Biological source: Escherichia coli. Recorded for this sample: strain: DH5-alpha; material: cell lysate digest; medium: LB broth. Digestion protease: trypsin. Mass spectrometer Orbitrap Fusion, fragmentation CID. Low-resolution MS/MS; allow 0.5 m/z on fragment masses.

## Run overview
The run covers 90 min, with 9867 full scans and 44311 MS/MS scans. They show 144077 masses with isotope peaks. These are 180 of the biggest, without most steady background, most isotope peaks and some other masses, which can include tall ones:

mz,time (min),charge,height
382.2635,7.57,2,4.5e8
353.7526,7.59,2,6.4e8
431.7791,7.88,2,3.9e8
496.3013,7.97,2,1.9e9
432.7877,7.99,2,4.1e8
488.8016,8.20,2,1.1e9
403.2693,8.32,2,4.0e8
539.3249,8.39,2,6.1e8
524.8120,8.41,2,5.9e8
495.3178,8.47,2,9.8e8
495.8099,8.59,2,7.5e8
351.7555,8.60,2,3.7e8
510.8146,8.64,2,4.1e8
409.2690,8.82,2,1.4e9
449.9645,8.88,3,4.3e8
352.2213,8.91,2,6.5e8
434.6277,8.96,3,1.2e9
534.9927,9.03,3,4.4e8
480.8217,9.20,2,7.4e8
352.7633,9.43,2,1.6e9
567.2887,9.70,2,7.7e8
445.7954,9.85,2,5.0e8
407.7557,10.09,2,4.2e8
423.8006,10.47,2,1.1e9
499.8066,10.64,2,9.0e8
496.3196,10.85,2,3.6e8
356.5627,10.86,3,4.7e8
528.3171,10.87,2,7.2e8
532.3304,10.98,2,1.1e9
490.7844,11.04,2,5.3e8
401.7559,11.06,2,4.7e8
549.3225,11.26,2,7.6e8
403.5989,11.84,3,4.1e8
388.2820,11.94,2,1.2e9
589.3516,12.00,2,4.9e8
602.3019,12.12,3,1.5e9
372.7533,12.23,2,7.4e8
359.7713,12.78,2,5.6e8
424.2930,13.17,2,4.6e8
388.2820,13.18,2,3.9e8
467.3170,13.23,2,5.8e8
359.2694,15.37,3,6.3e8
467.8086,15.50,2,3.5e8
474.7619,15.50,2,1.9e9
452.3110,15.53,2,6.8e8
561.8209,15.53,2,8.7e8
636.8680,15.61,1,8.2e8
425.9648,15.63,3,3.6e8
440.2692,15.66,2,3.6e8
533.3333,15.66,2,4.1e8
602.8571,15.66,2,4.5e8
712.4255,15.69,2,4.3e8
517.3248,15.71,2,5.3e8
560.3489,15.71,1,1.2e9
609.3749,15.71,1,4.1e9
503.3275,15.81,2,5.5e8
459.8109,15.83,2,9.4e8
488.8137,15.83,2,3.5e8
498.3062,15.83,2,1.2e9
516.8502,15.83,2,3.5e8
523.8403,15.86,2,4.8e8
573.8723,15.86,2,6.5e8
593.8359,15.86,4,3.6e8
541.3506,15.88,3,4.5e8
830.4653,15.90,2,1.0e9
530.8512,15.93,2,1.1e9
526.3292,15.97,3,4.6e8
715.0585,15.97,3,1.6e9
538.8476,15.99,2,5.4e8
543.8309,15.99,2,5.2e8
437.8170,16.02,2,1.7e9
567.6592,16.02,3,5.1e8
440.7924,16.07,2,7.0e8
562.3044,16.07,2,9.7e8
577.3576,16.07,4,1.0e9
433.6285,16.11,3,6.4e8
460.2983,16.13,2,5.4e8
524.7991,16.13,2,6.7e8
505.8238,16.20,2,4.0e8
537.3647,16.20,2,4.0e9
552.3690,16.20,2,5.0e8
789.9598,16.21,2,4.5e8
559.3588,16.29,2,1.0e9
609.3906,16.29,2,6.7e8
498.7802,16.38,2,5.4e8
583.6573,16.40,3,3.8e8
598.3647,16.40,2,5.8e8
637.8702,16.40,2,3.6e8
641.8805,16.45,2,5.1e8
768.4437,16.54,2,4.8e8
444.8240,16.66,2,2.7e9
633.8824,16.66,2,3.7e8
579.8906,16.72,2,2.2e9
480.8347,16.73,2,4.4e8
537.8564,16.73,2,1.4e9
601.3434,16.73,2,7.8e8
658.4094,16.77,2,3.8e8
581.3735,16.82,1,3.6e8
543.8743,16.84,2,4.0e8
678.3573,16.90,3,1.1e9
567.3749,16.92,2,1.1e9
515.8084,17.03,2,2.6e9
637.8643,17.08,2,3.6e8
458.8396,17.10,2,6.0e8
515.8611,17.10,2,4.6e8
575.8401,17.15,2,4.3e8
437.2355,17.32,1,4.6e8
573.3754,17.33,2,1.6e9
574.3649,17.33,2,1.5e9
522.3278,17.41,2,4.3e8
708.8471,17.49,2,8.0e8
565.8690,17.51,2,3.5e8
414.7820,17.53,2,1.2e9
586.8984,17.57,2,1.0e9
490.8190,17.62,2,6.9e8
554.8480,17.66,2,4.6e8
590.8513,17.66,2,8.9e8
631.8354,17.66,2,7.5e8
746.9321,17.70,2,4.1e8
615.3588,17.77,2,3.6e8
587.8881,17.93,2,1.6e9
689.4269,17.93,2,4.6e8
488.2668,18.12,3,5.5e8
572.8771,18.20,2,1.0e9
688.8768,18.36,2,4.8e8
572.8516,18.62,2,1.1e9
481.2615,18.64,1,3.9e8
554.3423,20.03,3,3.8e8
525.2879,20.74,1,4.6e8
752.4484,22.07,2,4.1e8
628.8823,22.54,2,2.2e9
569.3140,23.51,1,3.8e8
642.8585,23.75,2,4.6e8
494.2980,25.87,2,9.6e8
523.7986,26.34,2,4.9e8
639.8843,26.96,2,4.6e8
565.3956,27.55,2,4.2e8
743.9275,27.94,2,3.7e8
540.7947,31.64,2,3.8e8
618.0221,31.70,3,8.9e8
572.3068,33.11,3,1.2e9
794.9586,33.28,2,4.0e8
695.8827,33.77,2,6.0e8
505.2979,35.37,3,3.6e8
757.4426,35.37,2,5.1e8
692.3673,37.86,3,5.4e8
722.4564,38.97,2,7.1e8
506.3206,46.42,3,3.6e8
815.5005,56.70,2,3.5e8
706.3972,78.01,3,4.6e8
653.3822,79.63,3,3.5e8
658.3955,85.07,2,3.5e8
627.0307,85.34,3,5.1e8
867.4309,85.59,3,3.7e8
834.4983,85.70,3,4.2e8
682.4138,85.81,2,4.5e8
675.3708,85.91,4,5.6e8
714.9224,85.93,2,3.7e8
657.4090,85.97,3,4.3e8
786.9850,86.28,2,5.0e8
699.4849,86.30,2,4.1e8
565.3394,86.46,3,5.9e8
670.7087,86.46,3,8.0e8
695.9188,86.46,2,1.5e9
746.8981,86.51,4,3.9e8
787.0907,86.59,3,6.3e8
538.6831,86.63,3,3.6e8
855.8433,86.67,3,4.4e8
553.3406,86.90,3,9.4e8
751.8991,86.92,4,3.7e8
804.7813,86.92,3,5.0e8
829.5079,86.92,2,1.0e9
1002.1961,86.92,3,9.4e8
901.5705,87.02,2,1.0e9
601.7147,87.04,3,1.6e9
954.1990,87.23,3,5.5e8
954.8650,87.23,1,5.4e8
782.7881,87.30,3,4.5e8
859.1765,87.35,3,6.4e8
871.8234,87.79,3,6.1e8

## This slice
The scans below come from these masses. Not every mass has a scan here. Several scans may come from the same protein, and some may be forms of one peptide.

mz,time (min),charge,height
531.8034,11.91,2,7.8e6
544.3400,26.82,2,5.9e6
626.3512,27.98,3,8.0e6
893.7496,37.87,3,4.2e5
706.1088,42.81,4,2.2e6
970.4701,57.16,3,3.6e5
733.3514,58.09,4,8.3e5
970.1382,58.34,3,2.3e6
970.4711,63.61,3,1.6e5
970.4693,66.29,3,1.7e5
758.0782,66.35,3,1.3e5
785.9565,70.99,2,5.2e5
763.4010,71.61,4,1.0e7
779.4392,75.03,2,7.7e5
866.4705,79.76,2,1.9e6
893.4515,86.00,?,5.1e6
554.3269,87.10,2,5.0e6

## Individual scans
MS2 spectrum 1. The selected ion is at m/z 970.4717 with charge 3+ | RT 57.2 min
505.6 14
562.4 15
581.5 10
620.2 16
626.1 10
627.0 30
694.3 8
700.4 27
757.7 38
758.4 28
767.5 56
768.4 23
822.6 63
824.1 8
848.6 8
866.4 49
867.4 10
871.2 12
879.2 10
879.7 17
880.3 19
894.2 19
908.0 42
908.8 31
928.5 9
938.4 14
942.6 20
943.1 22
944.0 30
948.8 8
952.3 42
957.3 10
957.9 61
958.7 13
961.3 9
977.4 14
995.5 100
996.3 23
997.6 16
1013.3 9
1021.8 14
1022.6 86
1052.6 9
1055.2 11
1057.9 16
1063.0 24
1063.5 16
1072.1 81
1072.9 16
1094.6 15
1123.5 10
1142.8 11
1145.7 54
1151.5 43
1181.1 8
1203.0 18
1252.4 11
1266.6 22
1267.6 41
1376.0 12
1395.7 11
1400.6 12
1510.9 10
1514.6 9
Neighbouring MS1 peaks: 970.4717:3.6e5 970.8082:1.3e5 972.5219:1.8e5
Candidate: (tmt)-VHDLNEDAEFDEN(deam)GVEVFDEK(tmt)
Confidence in the match: 98%
From: RNA polymerase sigma factor RpoS (rpoS, P13445)
Matched peaks: 562.4 [b8^2], 581.5 [b3], 620.2 [y3], 627.0 [b9^2], 694.3 [b4], 700.4 [b10^2], 757.7 [b11^2], 767.5 [y4], 768.4 [y4 isotope], 822.6 [b12^2], 866.4 [y5], 867.4 [y5 isotope], 880.3 [b13^2], 894.2 [y13^2], 908.8 [b14^2], 948.8 [b15-18^2], 957.9 [b15^2], 977.4 [y6-18], 995.5 [y6], 996.3 [y6 isotope], 1022.6 [b16^2], 1052.6 [b7], 1063.0 [b17-18^2], 1072.1 [b17^2], 1094.6 [y7], 1123.5 [b8], 1145.7 [b18^2], 1151.5 [y8], 1203.0 [b19^2], 1252.4 [b9], 1266.6 [y9], 1267.6 [b20^2], 1395.7 [y10], 1514.6 [b11]

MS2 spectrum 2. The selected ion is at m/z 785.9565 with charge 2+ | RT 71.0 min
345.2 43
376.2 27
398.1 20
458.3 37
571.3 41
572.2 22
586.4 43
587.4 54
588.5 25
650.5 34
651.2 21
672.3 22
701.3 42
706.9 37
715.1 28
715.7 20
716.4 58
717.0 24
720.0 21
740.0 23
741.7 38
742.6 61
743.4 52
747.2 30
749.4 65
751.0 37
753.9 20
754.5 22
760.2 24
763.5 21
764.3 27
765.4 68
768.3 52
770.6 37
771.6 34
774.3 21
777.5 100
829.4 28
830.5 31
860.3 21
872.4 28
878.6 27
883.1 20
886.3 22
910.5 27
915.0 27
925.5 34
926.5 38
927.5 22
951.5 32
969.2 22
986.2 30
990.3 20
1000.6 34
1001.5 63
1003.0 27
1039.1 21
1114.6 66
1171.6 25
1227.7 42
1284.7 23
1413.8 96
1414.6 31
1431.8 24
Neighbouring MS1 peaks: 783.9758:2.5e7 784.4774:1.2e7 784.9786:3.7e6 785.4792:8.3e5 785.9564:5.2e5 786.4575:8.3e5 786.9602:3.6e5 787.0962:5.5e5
Candidate: (tmt)-DLIEEGNLGLIR
Confidence in the match: 40%
From: RNA polymerase sigma factor RpoS (rpoS, P13445), if the peptide is right
Matched peaks: 345.2 [b1], 458.3 [y4 or b2], 571.3 [b3 or y5], 742.6 [y7], 829.4 [b5], 1000.6 [y9]

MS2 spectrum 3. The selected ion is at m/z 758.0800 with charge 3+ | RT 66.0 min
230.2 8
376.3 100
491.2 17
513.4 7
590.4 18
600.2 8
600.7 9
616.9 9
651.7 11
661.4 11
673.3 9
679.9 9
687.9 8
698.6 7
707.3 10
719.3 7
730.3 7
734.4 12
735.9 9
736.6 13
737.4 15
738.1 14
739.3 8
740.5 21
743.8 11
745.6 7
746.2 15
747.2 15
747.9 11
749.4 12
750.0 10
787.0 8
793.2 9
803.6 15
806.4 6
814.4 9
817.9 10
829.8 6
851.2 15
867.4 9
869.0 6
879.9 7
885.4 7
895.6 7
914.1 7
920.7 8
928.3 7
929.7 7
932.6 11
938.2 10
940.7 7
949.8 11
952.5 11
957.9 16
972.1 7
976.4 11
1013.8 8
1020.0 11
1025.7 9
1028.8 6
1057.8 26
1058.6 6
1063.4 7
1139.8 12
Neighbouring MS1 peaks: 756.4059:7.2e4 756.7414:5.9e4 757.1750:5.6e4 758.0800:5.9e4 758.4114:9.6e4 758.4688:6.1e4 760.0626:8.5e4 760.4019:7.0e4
Candidate: no confident match

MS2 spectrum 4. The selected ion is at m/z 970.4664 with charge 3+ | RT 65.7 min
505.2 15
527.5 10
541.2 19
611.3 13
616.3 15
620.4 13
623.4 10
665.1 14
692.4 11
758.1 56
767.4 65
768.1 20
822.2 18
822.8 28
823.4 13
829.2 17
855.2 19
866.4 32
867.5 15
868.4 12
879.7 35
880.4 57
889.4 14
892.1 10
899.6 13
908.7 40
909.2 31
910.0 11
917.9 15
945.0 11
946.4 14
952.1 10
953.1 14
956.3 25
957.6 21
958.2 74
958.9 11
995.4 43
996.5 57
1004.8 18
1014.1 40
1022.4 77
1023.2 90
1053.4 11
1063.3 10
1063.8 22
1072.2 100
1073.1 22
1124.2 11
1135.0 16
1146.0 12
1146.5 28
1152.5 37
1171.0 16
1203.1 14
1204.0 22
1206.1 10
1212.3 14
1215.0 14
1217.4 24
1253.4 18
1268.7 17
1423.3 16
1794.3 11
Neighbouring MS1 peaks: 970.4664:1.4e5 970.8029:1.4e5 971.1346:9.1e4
Same precursor as scan 1, but 9 min later. A modification may sit on another residue here, which would move the fragments between the two sites. Recurring here: that scan's b16^2, b17^2, b18^2, b19^2, y3, y4, y5 and y6.
Candidate: (tmt)-VHDLN(deam)EDAEFDENGVEVFDEK(tmt)
Confidence in the match: 80%
Could also be: (tmt)-VHDLNEDAEFDEN(deam)GVEVFDEK(tmt) (5%)
Positional isomers that this scan does not fully resolve.
From: RNA polymerase sigma factor RpoS (rpoS, P13445)
Matched peaks for the leading candidate: 505.2 [y2], 527.5 [b7^2], 620.4 [y3], 758.1 [b11^2], 767.4 [y4], 822.8 [b12^2], 829.2 [y12^2], 866.4 [y5], 867.5 [y5 isotope], 879.7 [b13^2], 908.7 [b14^2], 958.2 [b15^2], 995.4 [y6], 1022.4 [b16^2], 1053.4 [b7], 1072.2 [b17^2], 1146.0 [b18^2], 1203.1 [b19^2], 1253.4 [b9]

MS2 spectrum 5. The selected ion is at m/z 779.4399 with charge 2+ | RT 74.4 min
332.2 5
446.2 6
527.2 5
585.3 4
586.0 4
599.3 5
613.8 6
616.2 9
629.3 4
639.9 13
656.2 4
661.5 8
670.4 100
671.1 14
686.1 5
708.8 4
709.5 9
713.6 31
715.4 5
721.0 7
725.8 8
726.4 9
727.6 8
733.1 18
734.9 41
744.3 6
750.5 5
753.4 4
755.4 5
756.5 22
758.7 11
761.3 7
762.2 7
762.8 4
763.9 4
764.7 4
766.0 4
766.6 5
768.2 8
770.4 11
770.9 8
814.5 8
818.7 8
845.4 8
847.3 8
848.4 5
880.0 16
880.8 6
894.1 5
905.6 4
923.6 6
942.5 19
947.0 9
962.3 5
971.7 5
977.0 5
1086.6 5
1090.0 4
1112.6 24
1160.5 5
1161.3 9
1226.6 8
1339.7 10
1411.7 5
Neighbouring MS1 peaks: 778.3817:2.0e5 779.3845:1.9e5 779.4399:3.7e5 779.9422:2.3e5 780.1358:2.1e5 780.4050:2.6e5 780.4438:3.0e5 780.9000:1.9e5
Candidate: (tmt)-EILQTQGLNIEA
Confidence in the match: 99%
From: RNA polymerase sigma factor RpoS (rpoS, P13445)
Matched peaks: 332.2 [y3], 446.2 [y4], 585.3 [b3], 599.3 [y6-17], 616.2 [y6], 713.6 [b4], 744.3 [y7], 770.4 [p-18^2], 814.5 [b5], 845.4 [y8], 942.5 [b6], 1086.6 [y10], 1112.6 [b8], 1226.6 [b9], 1339.7 [b10]

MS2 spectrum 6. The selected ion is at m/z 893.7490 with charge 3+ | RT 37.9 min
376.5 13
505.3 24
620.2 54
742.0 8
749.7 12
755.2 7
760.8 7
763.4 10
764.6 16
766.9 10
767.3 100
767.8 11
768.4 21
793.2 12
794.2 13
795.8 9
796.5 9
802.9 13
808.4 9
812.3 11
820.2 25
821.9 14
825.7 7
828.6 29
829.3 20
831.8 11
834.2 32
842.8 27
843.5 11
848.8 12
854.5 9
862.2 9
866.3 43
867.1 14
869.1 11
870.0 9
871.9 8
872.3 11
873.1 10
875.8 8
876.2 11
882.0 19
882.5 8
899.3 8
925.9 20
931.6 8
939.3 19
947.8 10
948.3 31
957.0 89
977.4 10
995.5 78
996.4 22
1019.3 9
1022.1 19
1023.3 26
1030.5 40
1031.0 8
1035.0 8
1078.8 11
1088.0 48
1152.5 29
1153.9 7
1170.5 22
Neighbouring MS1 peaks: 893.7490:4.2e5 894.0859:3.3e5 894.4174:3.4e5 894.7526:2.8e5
Relative to scan 1, this peptide measures about 230.17 Da lighter. Recurring here: scan 1's y3, y4, y5 and y6. Moved by the same mass, divided by the ion's charge: that scan's b14^2 to 793.2, b15^2 to 842.8, b17^2 to 957.0, b18^2 to 1030.5, b19^2 to 1088.0.
Candidate: VHDLNEDAEFDENGVEVFDEK(tmt)
Confidence in the match: 99%
From: RNA polymerase sigma factor RpoS (rpoS, P13445)
Matched peaks: 505.3 [y2], 620.2 [y3], 755.2 [y11^2], 764.6 [b13^2], 767.3 [y4], 793.2 [b14^2], 842.8 [b15^2], 866.3 [y5], 947.8 [b17-18^2], 957.0 [b17^2], 977.4 [y15-18^2 or y6-18], 995.5 [y6], 996.4 [y6 isotope], 1023.3 [b9], 1030.5 [b18^2], 1088.0 [b19^2], 1152.5 [b20^2], 1170.5 [b10]

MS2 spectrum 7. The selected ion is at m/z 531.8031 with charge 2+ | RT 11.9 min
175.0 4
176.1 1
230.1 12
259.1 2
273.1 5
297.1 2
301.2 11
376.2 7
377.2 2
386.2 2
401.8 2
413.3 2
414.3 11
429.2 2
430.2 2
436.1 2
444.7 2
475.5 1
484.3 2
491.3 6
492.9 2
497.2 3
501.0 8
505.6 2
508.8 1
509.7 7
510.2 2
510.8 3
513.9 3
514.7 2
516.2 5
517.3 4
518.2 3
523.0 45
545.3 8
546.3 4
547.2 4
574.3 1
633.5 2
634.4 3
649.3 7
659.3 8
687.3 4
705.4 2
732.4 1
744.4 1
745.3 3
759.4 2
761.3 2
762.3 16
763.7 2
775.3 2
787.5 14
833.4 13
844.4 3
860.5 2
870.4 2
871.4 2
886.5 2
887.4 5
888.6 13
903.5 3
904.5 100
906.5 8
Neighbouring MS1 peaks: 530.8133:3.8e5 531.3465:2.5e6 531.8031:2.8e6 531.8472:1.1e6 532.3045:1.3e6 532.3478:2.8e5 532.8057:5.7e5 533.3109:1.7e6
Candidate: (tmt)-AIMNQTR
Confidence in the match: 98%
From: RNA polymerase sigma factor RpoS (rpoS, P13445)
Matched peaks: 175.0 [y1], 259.1 [y2-17], 273.1 [a1], 301.2 [b1], 414.3 [b2], 523.0 [p-18^2], 545.3 [b3], 546.3 [b3 isotope], 649.3 [y5], 659.3 [b4], 745.3 [y6-17], 759.4 [a5], 762.3 [y6], 787.5 [b5], 860.5 [a6], 888.6 [b6]

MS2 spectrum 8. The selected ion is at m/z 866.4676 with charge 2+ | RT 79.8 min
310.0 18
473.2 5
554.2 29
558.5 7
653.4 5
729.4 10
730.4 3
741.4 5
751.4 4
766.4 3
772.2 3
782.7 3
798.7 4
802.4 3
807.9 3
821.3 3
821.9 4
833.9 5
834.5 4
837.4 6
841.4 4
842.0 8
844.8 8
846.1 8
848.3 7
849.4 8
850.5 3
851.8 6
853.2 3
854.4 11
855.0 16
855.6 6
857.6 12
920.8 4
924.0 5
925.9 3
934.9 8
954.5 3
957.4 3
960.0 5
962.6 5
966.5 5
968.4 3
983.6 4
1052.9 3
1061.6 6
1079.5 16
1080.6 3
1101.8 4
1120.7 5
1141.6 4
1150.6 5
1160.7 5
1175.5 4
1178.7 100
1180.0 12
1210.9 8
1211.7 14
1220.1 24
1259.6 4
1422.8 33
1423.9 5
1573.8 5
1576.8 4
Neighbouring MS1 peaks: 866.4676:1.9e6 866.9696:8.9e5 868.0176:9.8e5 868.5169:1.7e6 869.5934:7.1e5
Candidate: (tmt)-QGITSYSLVPFPGH
Confidence in the match: 90%
From: Adenine phosphoribosyltransferase (apt, Q8XD48)
Matched peaks: 310.0 [y3], 554.2 [y5], 653.4 [y6], 766.4 [y7], 857.6 [p-18^2], 966.5 [b7], 1061.6 [b8-18], 1079.5 [b8], 1080.6 [b8 isotope], 1160.7 [b9-18], 1178.7 [b9], 1422.8 [b11], 1423.9 [b11 isotope], 1576.8 [b13]

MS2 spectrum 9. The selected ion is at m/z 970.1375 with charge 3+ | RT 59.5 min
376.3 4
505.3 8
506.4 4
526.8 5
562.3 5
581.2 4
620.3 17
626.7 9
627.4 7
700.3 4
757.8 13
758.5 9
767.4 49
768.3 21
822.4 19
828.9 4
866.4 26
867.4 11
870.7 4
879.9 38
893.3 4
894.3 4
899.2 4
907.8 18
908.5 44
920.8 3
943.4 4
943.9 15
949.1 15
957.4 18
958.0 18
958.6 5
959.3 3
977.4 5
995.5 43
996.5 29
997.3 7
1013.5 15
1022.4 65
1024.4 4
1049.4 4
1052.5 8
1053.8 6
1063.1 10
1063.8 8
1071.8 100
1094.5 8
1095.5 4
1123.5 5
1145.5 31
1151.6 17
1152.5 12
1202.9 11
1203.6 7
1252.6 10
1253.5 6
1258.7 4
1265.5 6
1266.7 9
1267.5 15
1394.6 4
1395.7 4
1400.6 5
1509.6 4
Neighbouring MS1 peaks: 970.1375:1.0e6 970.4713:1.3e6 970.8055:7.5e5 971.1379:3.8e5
Against scan 6, this peptide measures about 229.17 Da heavier. Shared peaks include that scan's y2, y3, y4, y5 and y6. Moved by the same mass, divided by the ion's charge: scan 6's b9 to 1252.6, b14^2 to 907.8, b15^2 to 957.4, b17^2 to 1071.8, b18^2 to 1145.5.
Candidate: (tmt)-VHDLNEDAEFDENGVEVFDEK(tmt)
Confidence in the match: 99%
From: RNA polymerase sigma factor RpoS (rpoS, P13445)
Matched peaks: 376.3 [y1], 505.3 [y2], 506.4 [y2 isotope], 526.8 [b7^2], 562.3 [b8^2], 581.2 [b3], 620.3 [y3], 626.7 [b9^2], 700.3 [b10^2], 757.8 [b11^2], 767.4 [y4], 768.3 [y4 isotope], 822.4 [b12^2], 828.9 [y12^2], 866.4 [y5], 867.4 [y5 isotope], 879.9 [b13^2], 907.8 [b14^2], 957.4 [b15^2], 995.5 [y6], 996.5 [y6 isotope], 1022.4 [b16^2], 1052.5 [b7], 1071.8 [b17^2], 1094.5 [y7], 1123.5 [b8], 1145.5 [b18^2], 1151.6 [y8], 1152.5 [y8 isotope], 1202.9 [b19^2], 1252.6 [b9], 1253.5 [b9 isotope], 1265.5 [y9], 1267.5 [b20^2], 1394.6 [y10], 1395.7 [y10 isotope], 1509.6 [y11]

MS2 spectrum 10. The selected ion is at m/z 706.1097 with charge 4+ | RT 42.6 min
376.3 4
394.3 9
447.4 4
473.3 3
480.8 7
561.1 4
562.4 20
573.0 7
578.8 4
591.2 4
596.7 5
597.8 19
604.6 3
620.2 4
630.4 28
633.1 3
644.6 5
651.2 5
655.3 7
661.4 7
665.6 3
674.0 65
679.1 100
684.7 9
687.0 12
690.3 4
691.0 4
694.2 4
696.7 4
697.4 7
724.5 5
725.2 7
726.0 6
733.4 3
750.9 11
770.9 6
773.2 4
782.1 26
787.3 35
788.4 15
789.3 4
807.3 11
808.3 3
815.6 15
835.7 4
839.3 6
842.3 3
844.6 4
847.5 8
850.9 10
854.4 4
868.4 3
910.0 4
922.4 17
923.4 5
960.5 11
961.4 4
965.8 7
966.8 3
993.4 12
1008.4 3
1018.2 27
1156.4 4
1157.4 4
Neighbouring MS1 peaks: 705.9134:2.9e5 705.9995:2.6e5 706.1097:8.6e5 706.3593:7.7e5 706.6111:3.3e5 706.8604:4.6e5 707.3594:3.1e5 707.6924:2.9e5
Candidate: LDHEPSAEEIAEQLDK(tmt)PVDDVSR
Confidence in the match: 99%
From: RNA polymerase sigma factor RpoS (rpoS, P13445)
Matched peaks: 394.3 [y7^2], 591.2 [y5], 630.4 [y9^2], 679.1 [b16^3 or b6], 687.0 [y10^2], 690.3 [y6], 750.9 [y11^2], 782.1 [b14^2], 787.3 [y7], 788.4 [y7 isotope], 815.6 [y12^2], 850.9 [y13^2], 1008.4 [b9], 1018.2 [b16^2]

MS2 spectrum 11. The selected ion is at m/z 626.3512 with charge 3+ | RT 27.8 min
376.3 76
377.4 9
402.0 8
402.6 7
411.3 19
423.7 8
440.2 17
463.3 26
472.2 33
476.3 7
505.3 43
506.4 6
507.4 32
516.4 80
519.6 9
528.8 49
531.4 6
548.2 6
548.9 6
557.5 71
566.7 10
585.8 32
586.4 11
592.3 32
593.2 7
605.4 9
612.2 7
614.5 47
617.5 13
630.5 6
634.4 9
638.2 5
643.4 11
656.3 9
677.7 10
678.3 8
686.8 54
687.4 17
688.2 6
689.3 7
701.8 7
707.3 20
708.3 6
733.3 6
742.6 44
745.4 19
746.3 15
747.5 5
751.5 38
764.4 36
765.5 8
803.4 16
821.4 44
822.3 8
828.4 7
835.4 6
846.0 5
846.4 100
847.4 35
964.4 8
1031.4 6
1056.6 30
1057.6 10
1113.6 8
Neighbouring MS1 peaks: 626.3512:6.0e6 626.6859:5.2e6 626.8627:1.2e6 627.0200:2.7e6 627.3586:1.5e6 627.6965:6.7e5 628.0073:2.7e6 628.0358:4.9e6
Candidate: (tmt)-ITSVDTPLGGDSEK(tmt)
Confidence in the match: 99%
From: RNA polymerase sigma factor RpoS (rpoS, P13445)
Matched peaks: 376.3 [y1], 377.4 [y1 isotope], 411.3 [y6^2], 463.3 [b7-18^2], 472.2 [b7^2], 505.3 [y2], 506.4 [y2 isotope], 516.4 [y8^2], 528.8 [b8^2], 531.4 [b3], 557.5 [b9^2], 566.7 [y9^2], 585.8 [b10^2], 592.3 [y3], 593.2 [y3 isotope], 630.5 [b4], 634.4 [b11-18^2], 643.4 [b11^2], 677.7 [b12-18^2], 686.8 [b12^2], 689.3 [y4-18], 707.3 [y4], 745.4 [b5], 751.5 [b13^2], 764.4 [y5], 765.5 [y5 isotope], 803.4 [y6-18], 821.4 [y6], 822.3 [y6 isotope], 828.4 [b6-18], 846.4 [b6], 847.4 [b6 isotope], 1031.4 [y8], 1056.6 [b8], 1057.6 [b8 isotope], 1113.6 [b9]

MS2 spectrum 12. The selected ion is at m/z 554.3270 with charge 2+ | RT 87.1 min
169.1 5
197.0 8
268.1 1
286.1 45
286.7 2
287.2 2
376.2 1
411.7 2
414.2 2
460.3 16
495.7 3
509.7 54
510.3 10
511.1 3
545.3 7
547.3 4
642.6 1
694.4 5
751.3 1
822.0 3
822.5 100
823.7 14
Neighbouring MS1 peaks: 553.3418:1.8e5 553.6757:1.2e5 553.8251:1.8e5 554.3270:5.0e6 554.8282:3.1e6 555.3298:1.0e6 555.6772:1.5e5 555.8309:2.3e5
Candidate: (tmt)-GFLFGAPVA
Confidence in the match: 99%
From: Adenine phosphoribosyltransferase (apt, Q8XD48)
Matched peaks: 268.1 [y3-18], 286.1 [y3], 414.2 [y5], 545.3 [p-18^2], 547.3 [b3], 694.4 [b4], 751.3 [b5], 822.5 [b6], 823.7 [b6 isotope]

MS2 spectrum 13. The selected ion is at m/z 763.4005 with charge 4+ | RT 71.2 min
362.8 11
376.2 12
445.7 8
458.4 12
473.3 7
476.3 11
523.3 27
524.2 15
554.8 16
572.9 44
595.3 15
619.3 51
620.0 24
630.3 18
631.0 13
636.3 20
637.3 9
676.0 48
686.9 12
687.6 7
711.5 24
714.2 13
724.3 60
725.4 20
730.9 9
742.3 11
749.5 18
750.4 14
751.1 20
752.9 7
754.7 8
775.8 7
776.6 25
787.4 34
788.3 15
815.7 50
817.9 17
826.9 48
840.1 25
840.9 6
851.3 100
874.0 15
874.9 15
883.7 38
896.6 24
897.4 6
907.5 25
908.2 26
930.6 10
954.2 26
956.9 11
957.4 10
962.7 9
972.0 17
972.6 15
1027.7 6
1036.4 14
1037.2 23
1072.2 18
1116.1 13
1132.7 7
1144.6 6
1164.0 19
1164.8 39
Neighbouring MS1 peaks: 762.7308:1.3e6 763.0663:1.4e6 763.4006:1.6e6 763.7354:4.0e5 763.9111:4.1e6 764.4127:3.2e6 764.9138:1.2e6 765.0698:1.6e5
Relative to scan 10, the neutral mass is about 229.16 Da heavier. Shared peaks include scan 10's y7, y9^2, y10^2, y11^2, y12^2 and y13^2. Shifted by that mass, divided by the ion's charge: that scan's b14^2 to 896.6, b16^2 to 1132.7.
Candidate: (tmt)-LDHEPSAEEIAEQLDK(tmt)PVDDVSR
Confidence in the match: 99%
From: RNA polymerase sigma factor RpoS (rpoS, P13445)
Matched peaks: 362.8 [b4^2], 476.3 [y4], 554.8 [b8^2], 572.9 [y8^2], 595.3 [b3], 619.3 [b9^2], 630.3 [y9^2], 676.0 [b10^2], 686.9 [y10^2], 711.5 [b11^2], 724.3 [b4], 725.4 [b4 isotope], 751.1 [y11^2], 775.8 [b12^2], 776.6 [y19^3], 787.4 [y7], 788.3 [y7 isotope], 815.7 [y12^2], 840.1 [b13^2], 851.3 [y13^2], 896.6 [b14^2], 907.5 [y14^2], 954.2 [b15^2], 972.0 [y15^2], 1027.7 [y16-18^2], 1036.4 [y16^2], 1072.2 [y17^2], 1116.1 [y18^2], 1132.7 [b16^2], 1144.6 [y8], 1164.0 [y19^2]

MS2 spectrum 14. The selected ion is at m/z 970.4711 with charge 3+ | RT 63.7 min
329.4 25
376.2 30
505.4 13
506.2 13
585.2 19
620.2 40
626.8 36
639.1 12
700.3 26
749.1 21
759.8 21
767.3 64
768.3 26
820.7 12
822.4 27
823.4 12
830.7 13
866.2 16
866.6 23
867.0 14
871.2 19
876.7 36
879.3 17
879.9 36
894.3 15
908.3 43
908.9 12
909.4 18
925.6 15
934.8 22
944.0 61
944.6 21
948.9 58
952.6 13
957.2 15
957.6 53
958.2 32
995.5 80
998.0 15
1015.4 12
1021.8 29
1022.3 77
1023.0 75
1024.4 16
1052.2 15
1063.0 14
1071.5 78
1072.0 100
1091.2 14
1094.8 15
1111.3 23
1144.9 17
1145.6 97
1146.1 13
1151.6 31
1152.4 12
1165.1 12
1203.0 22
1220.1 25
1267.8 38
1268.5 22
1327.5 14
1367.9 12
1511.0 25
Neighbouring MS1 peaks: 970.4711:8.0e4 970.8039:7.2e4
The same precursor as scan 1, but 7 min later. Recurring here: that scan's b20^2, y3, y4, y5, y6, y7, y8 and y13^2.
Candidate: (tmt)-VHDLNEDAEFDEN(deam)GVEVFDEK(tmt)
Confidence in the match: 95%
From: RNA polymerase sigma factor RpoS (rpoS, P13445)
Matched peaks: 376.2 [y1], 505.4 [y2], 620.2 [y3], 626.8 [b9^2], 700.3 [b10^2], 767.3 [y4], 768.3 [y4 isotope], 822.4 [b12^2], 866.6 [y5], 879.9 [b13^2], 894.3 [y13^2], 908.3 [b14^2], 948.9 [b15-18^2], 957.6 [b15^2], 995.5 [y6], 1022.3 [b16^2], 1063.0 [b17-18^2], 1072.0 [b17^2], 1094.8 [y7], 1145.6 [b18^2], 1151.6 [y8], 1152.4 [y8 isotope], 1165.1 [y18^2], 1203.0 [b19^2], 1267.8 [b20^2]

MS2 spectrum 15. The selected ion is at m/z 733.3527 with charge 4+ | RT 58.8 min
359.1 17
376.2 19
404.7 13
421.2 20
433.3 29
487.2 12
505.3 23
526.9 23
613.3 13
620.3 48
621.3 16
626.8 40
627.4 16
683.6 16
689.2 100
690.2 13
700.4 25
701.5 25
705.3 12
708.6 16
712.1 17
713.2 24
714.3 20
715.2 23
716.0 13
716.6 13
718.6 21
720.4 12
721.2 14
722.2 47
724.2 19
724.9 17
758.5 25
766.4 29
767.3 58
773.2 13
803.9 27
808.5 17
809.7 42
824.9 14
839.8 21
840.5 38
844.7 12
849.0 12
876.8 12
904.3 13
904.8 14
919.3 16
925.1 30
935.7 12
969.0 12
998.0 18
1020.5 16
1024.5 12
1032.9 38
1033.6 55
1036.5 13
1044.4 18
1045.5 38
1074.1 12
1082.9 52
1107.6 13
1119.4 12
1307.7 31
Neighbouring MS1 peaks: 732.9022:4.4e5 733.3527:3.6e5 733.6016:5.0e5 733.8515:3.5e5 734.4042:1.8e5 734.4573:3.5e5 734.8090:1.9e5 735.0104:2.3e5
Against scan 9, the neutral mass is about 21.99 Da heavier. Shared peaks include that scan's b7^2, b9^2, b10^2, y1, y2, y3 and y4. Moved by the same mass, divided by the ion's charge: that scan's b17^2 to 1082.9, y12^2 to 839.8.
Candidate: (tmt)-VHDLNEDAEFDENGVEVFDEK(tmt) with a sodium ion in place of a proton (+21.982 Da) (unlocalised)
Confidence in the match: 90%
From: RNA polymerase sigma factor RpoS (rpoS, P13445)
Matched peaks: 359.1 [y1-17], 376.2 [y1], 404.7 [b5^2], 487.2 [y2-18], 505.3 [y2], 526.9 [b7^2], 620.3 [y3], 621.3 [y3 isotope], 626.8 [b9^2], 700.4 [b10^2], 766.4 [y11^2], 767.3 [y4], 808.5 [b5], 839.8 [y12^2], 904.8 [y13^2], 919.3 [b14^2 or b6-18], 1032.9 [b16^2], 1082.9 [b17^2], 1119.4 [y17^2]

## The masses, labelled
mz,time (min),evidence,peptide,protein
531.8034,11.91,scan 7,(tmt)-AIMNQTR,rpoS
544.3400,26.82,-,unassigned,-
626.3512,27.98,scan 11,(tmt)-ITSVDTPLGGDSEK(tmt),rpoS
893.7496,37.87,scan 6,VHDLNEDAEFDENGVEVFDEK(tmt),rpoS
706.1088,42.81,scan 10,LDHEPSAEEIAEQLDK(tmt)PVDDVSR,rpoS
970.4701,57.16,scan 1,(tmt)-VHDLNEDAEFDEN(deam)GVEVFDEK(tmt),rpoS
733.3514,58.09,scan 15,"(tmt)-VHDLNEDAEFDENGVEVFDEK(tmt), carrying a sodium ion in place of a proton (+21.982 Da) at an undetermined site",rpoS
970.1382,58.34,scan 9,(tmt)-VHDLNEDAEFDENGVEVFDEK(tmt),rpoS
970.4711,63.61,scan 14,(tmt)-VHDLNEDAEFDEN(deam)GVEVFDEK(tmt),rpoS
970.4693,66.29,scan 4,(tmt)-VHDLN(deam)EDAEFDENGVEVFDEK(tmt) (site uncertain),rpoS
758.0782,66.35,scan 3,unassigned,-
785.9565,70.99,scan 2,(tmt)-DLIEEGNLGLIR (only a guess),"rpoS, if the peptide is right"
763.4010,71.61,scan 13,(tmt)-LDHEPSAEEIAEQLDK(tmt)PVDDVSR,rpoS
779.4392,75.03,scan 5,(tmt)-EILQTQGLNIEA,rpoS
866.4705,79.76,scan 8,(tmt)-QGITSYSLVPFPGH,apt
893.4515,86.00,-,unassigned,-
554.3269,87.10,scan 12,(tmt)-GFLFGAPVA,apt

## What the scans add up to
- Scans 1, 4, 5, 6, 7, 9, 10, 11, 13, 14 and 15: 5 peptides of RNA polymerase sigma factor RpoS (rpoS, P13445). These scans cover residues 8-28, 157-163, 189-211, 219-232 and 315-326 of its 330 residues. Scan 2 may belong here too.
- Scans 8 and 12: 2 peptides of Adenine phosphoribosyltransferase (apt, Q8XD48). These scans cover residues 67-75 and 170-183 of its 183 residues.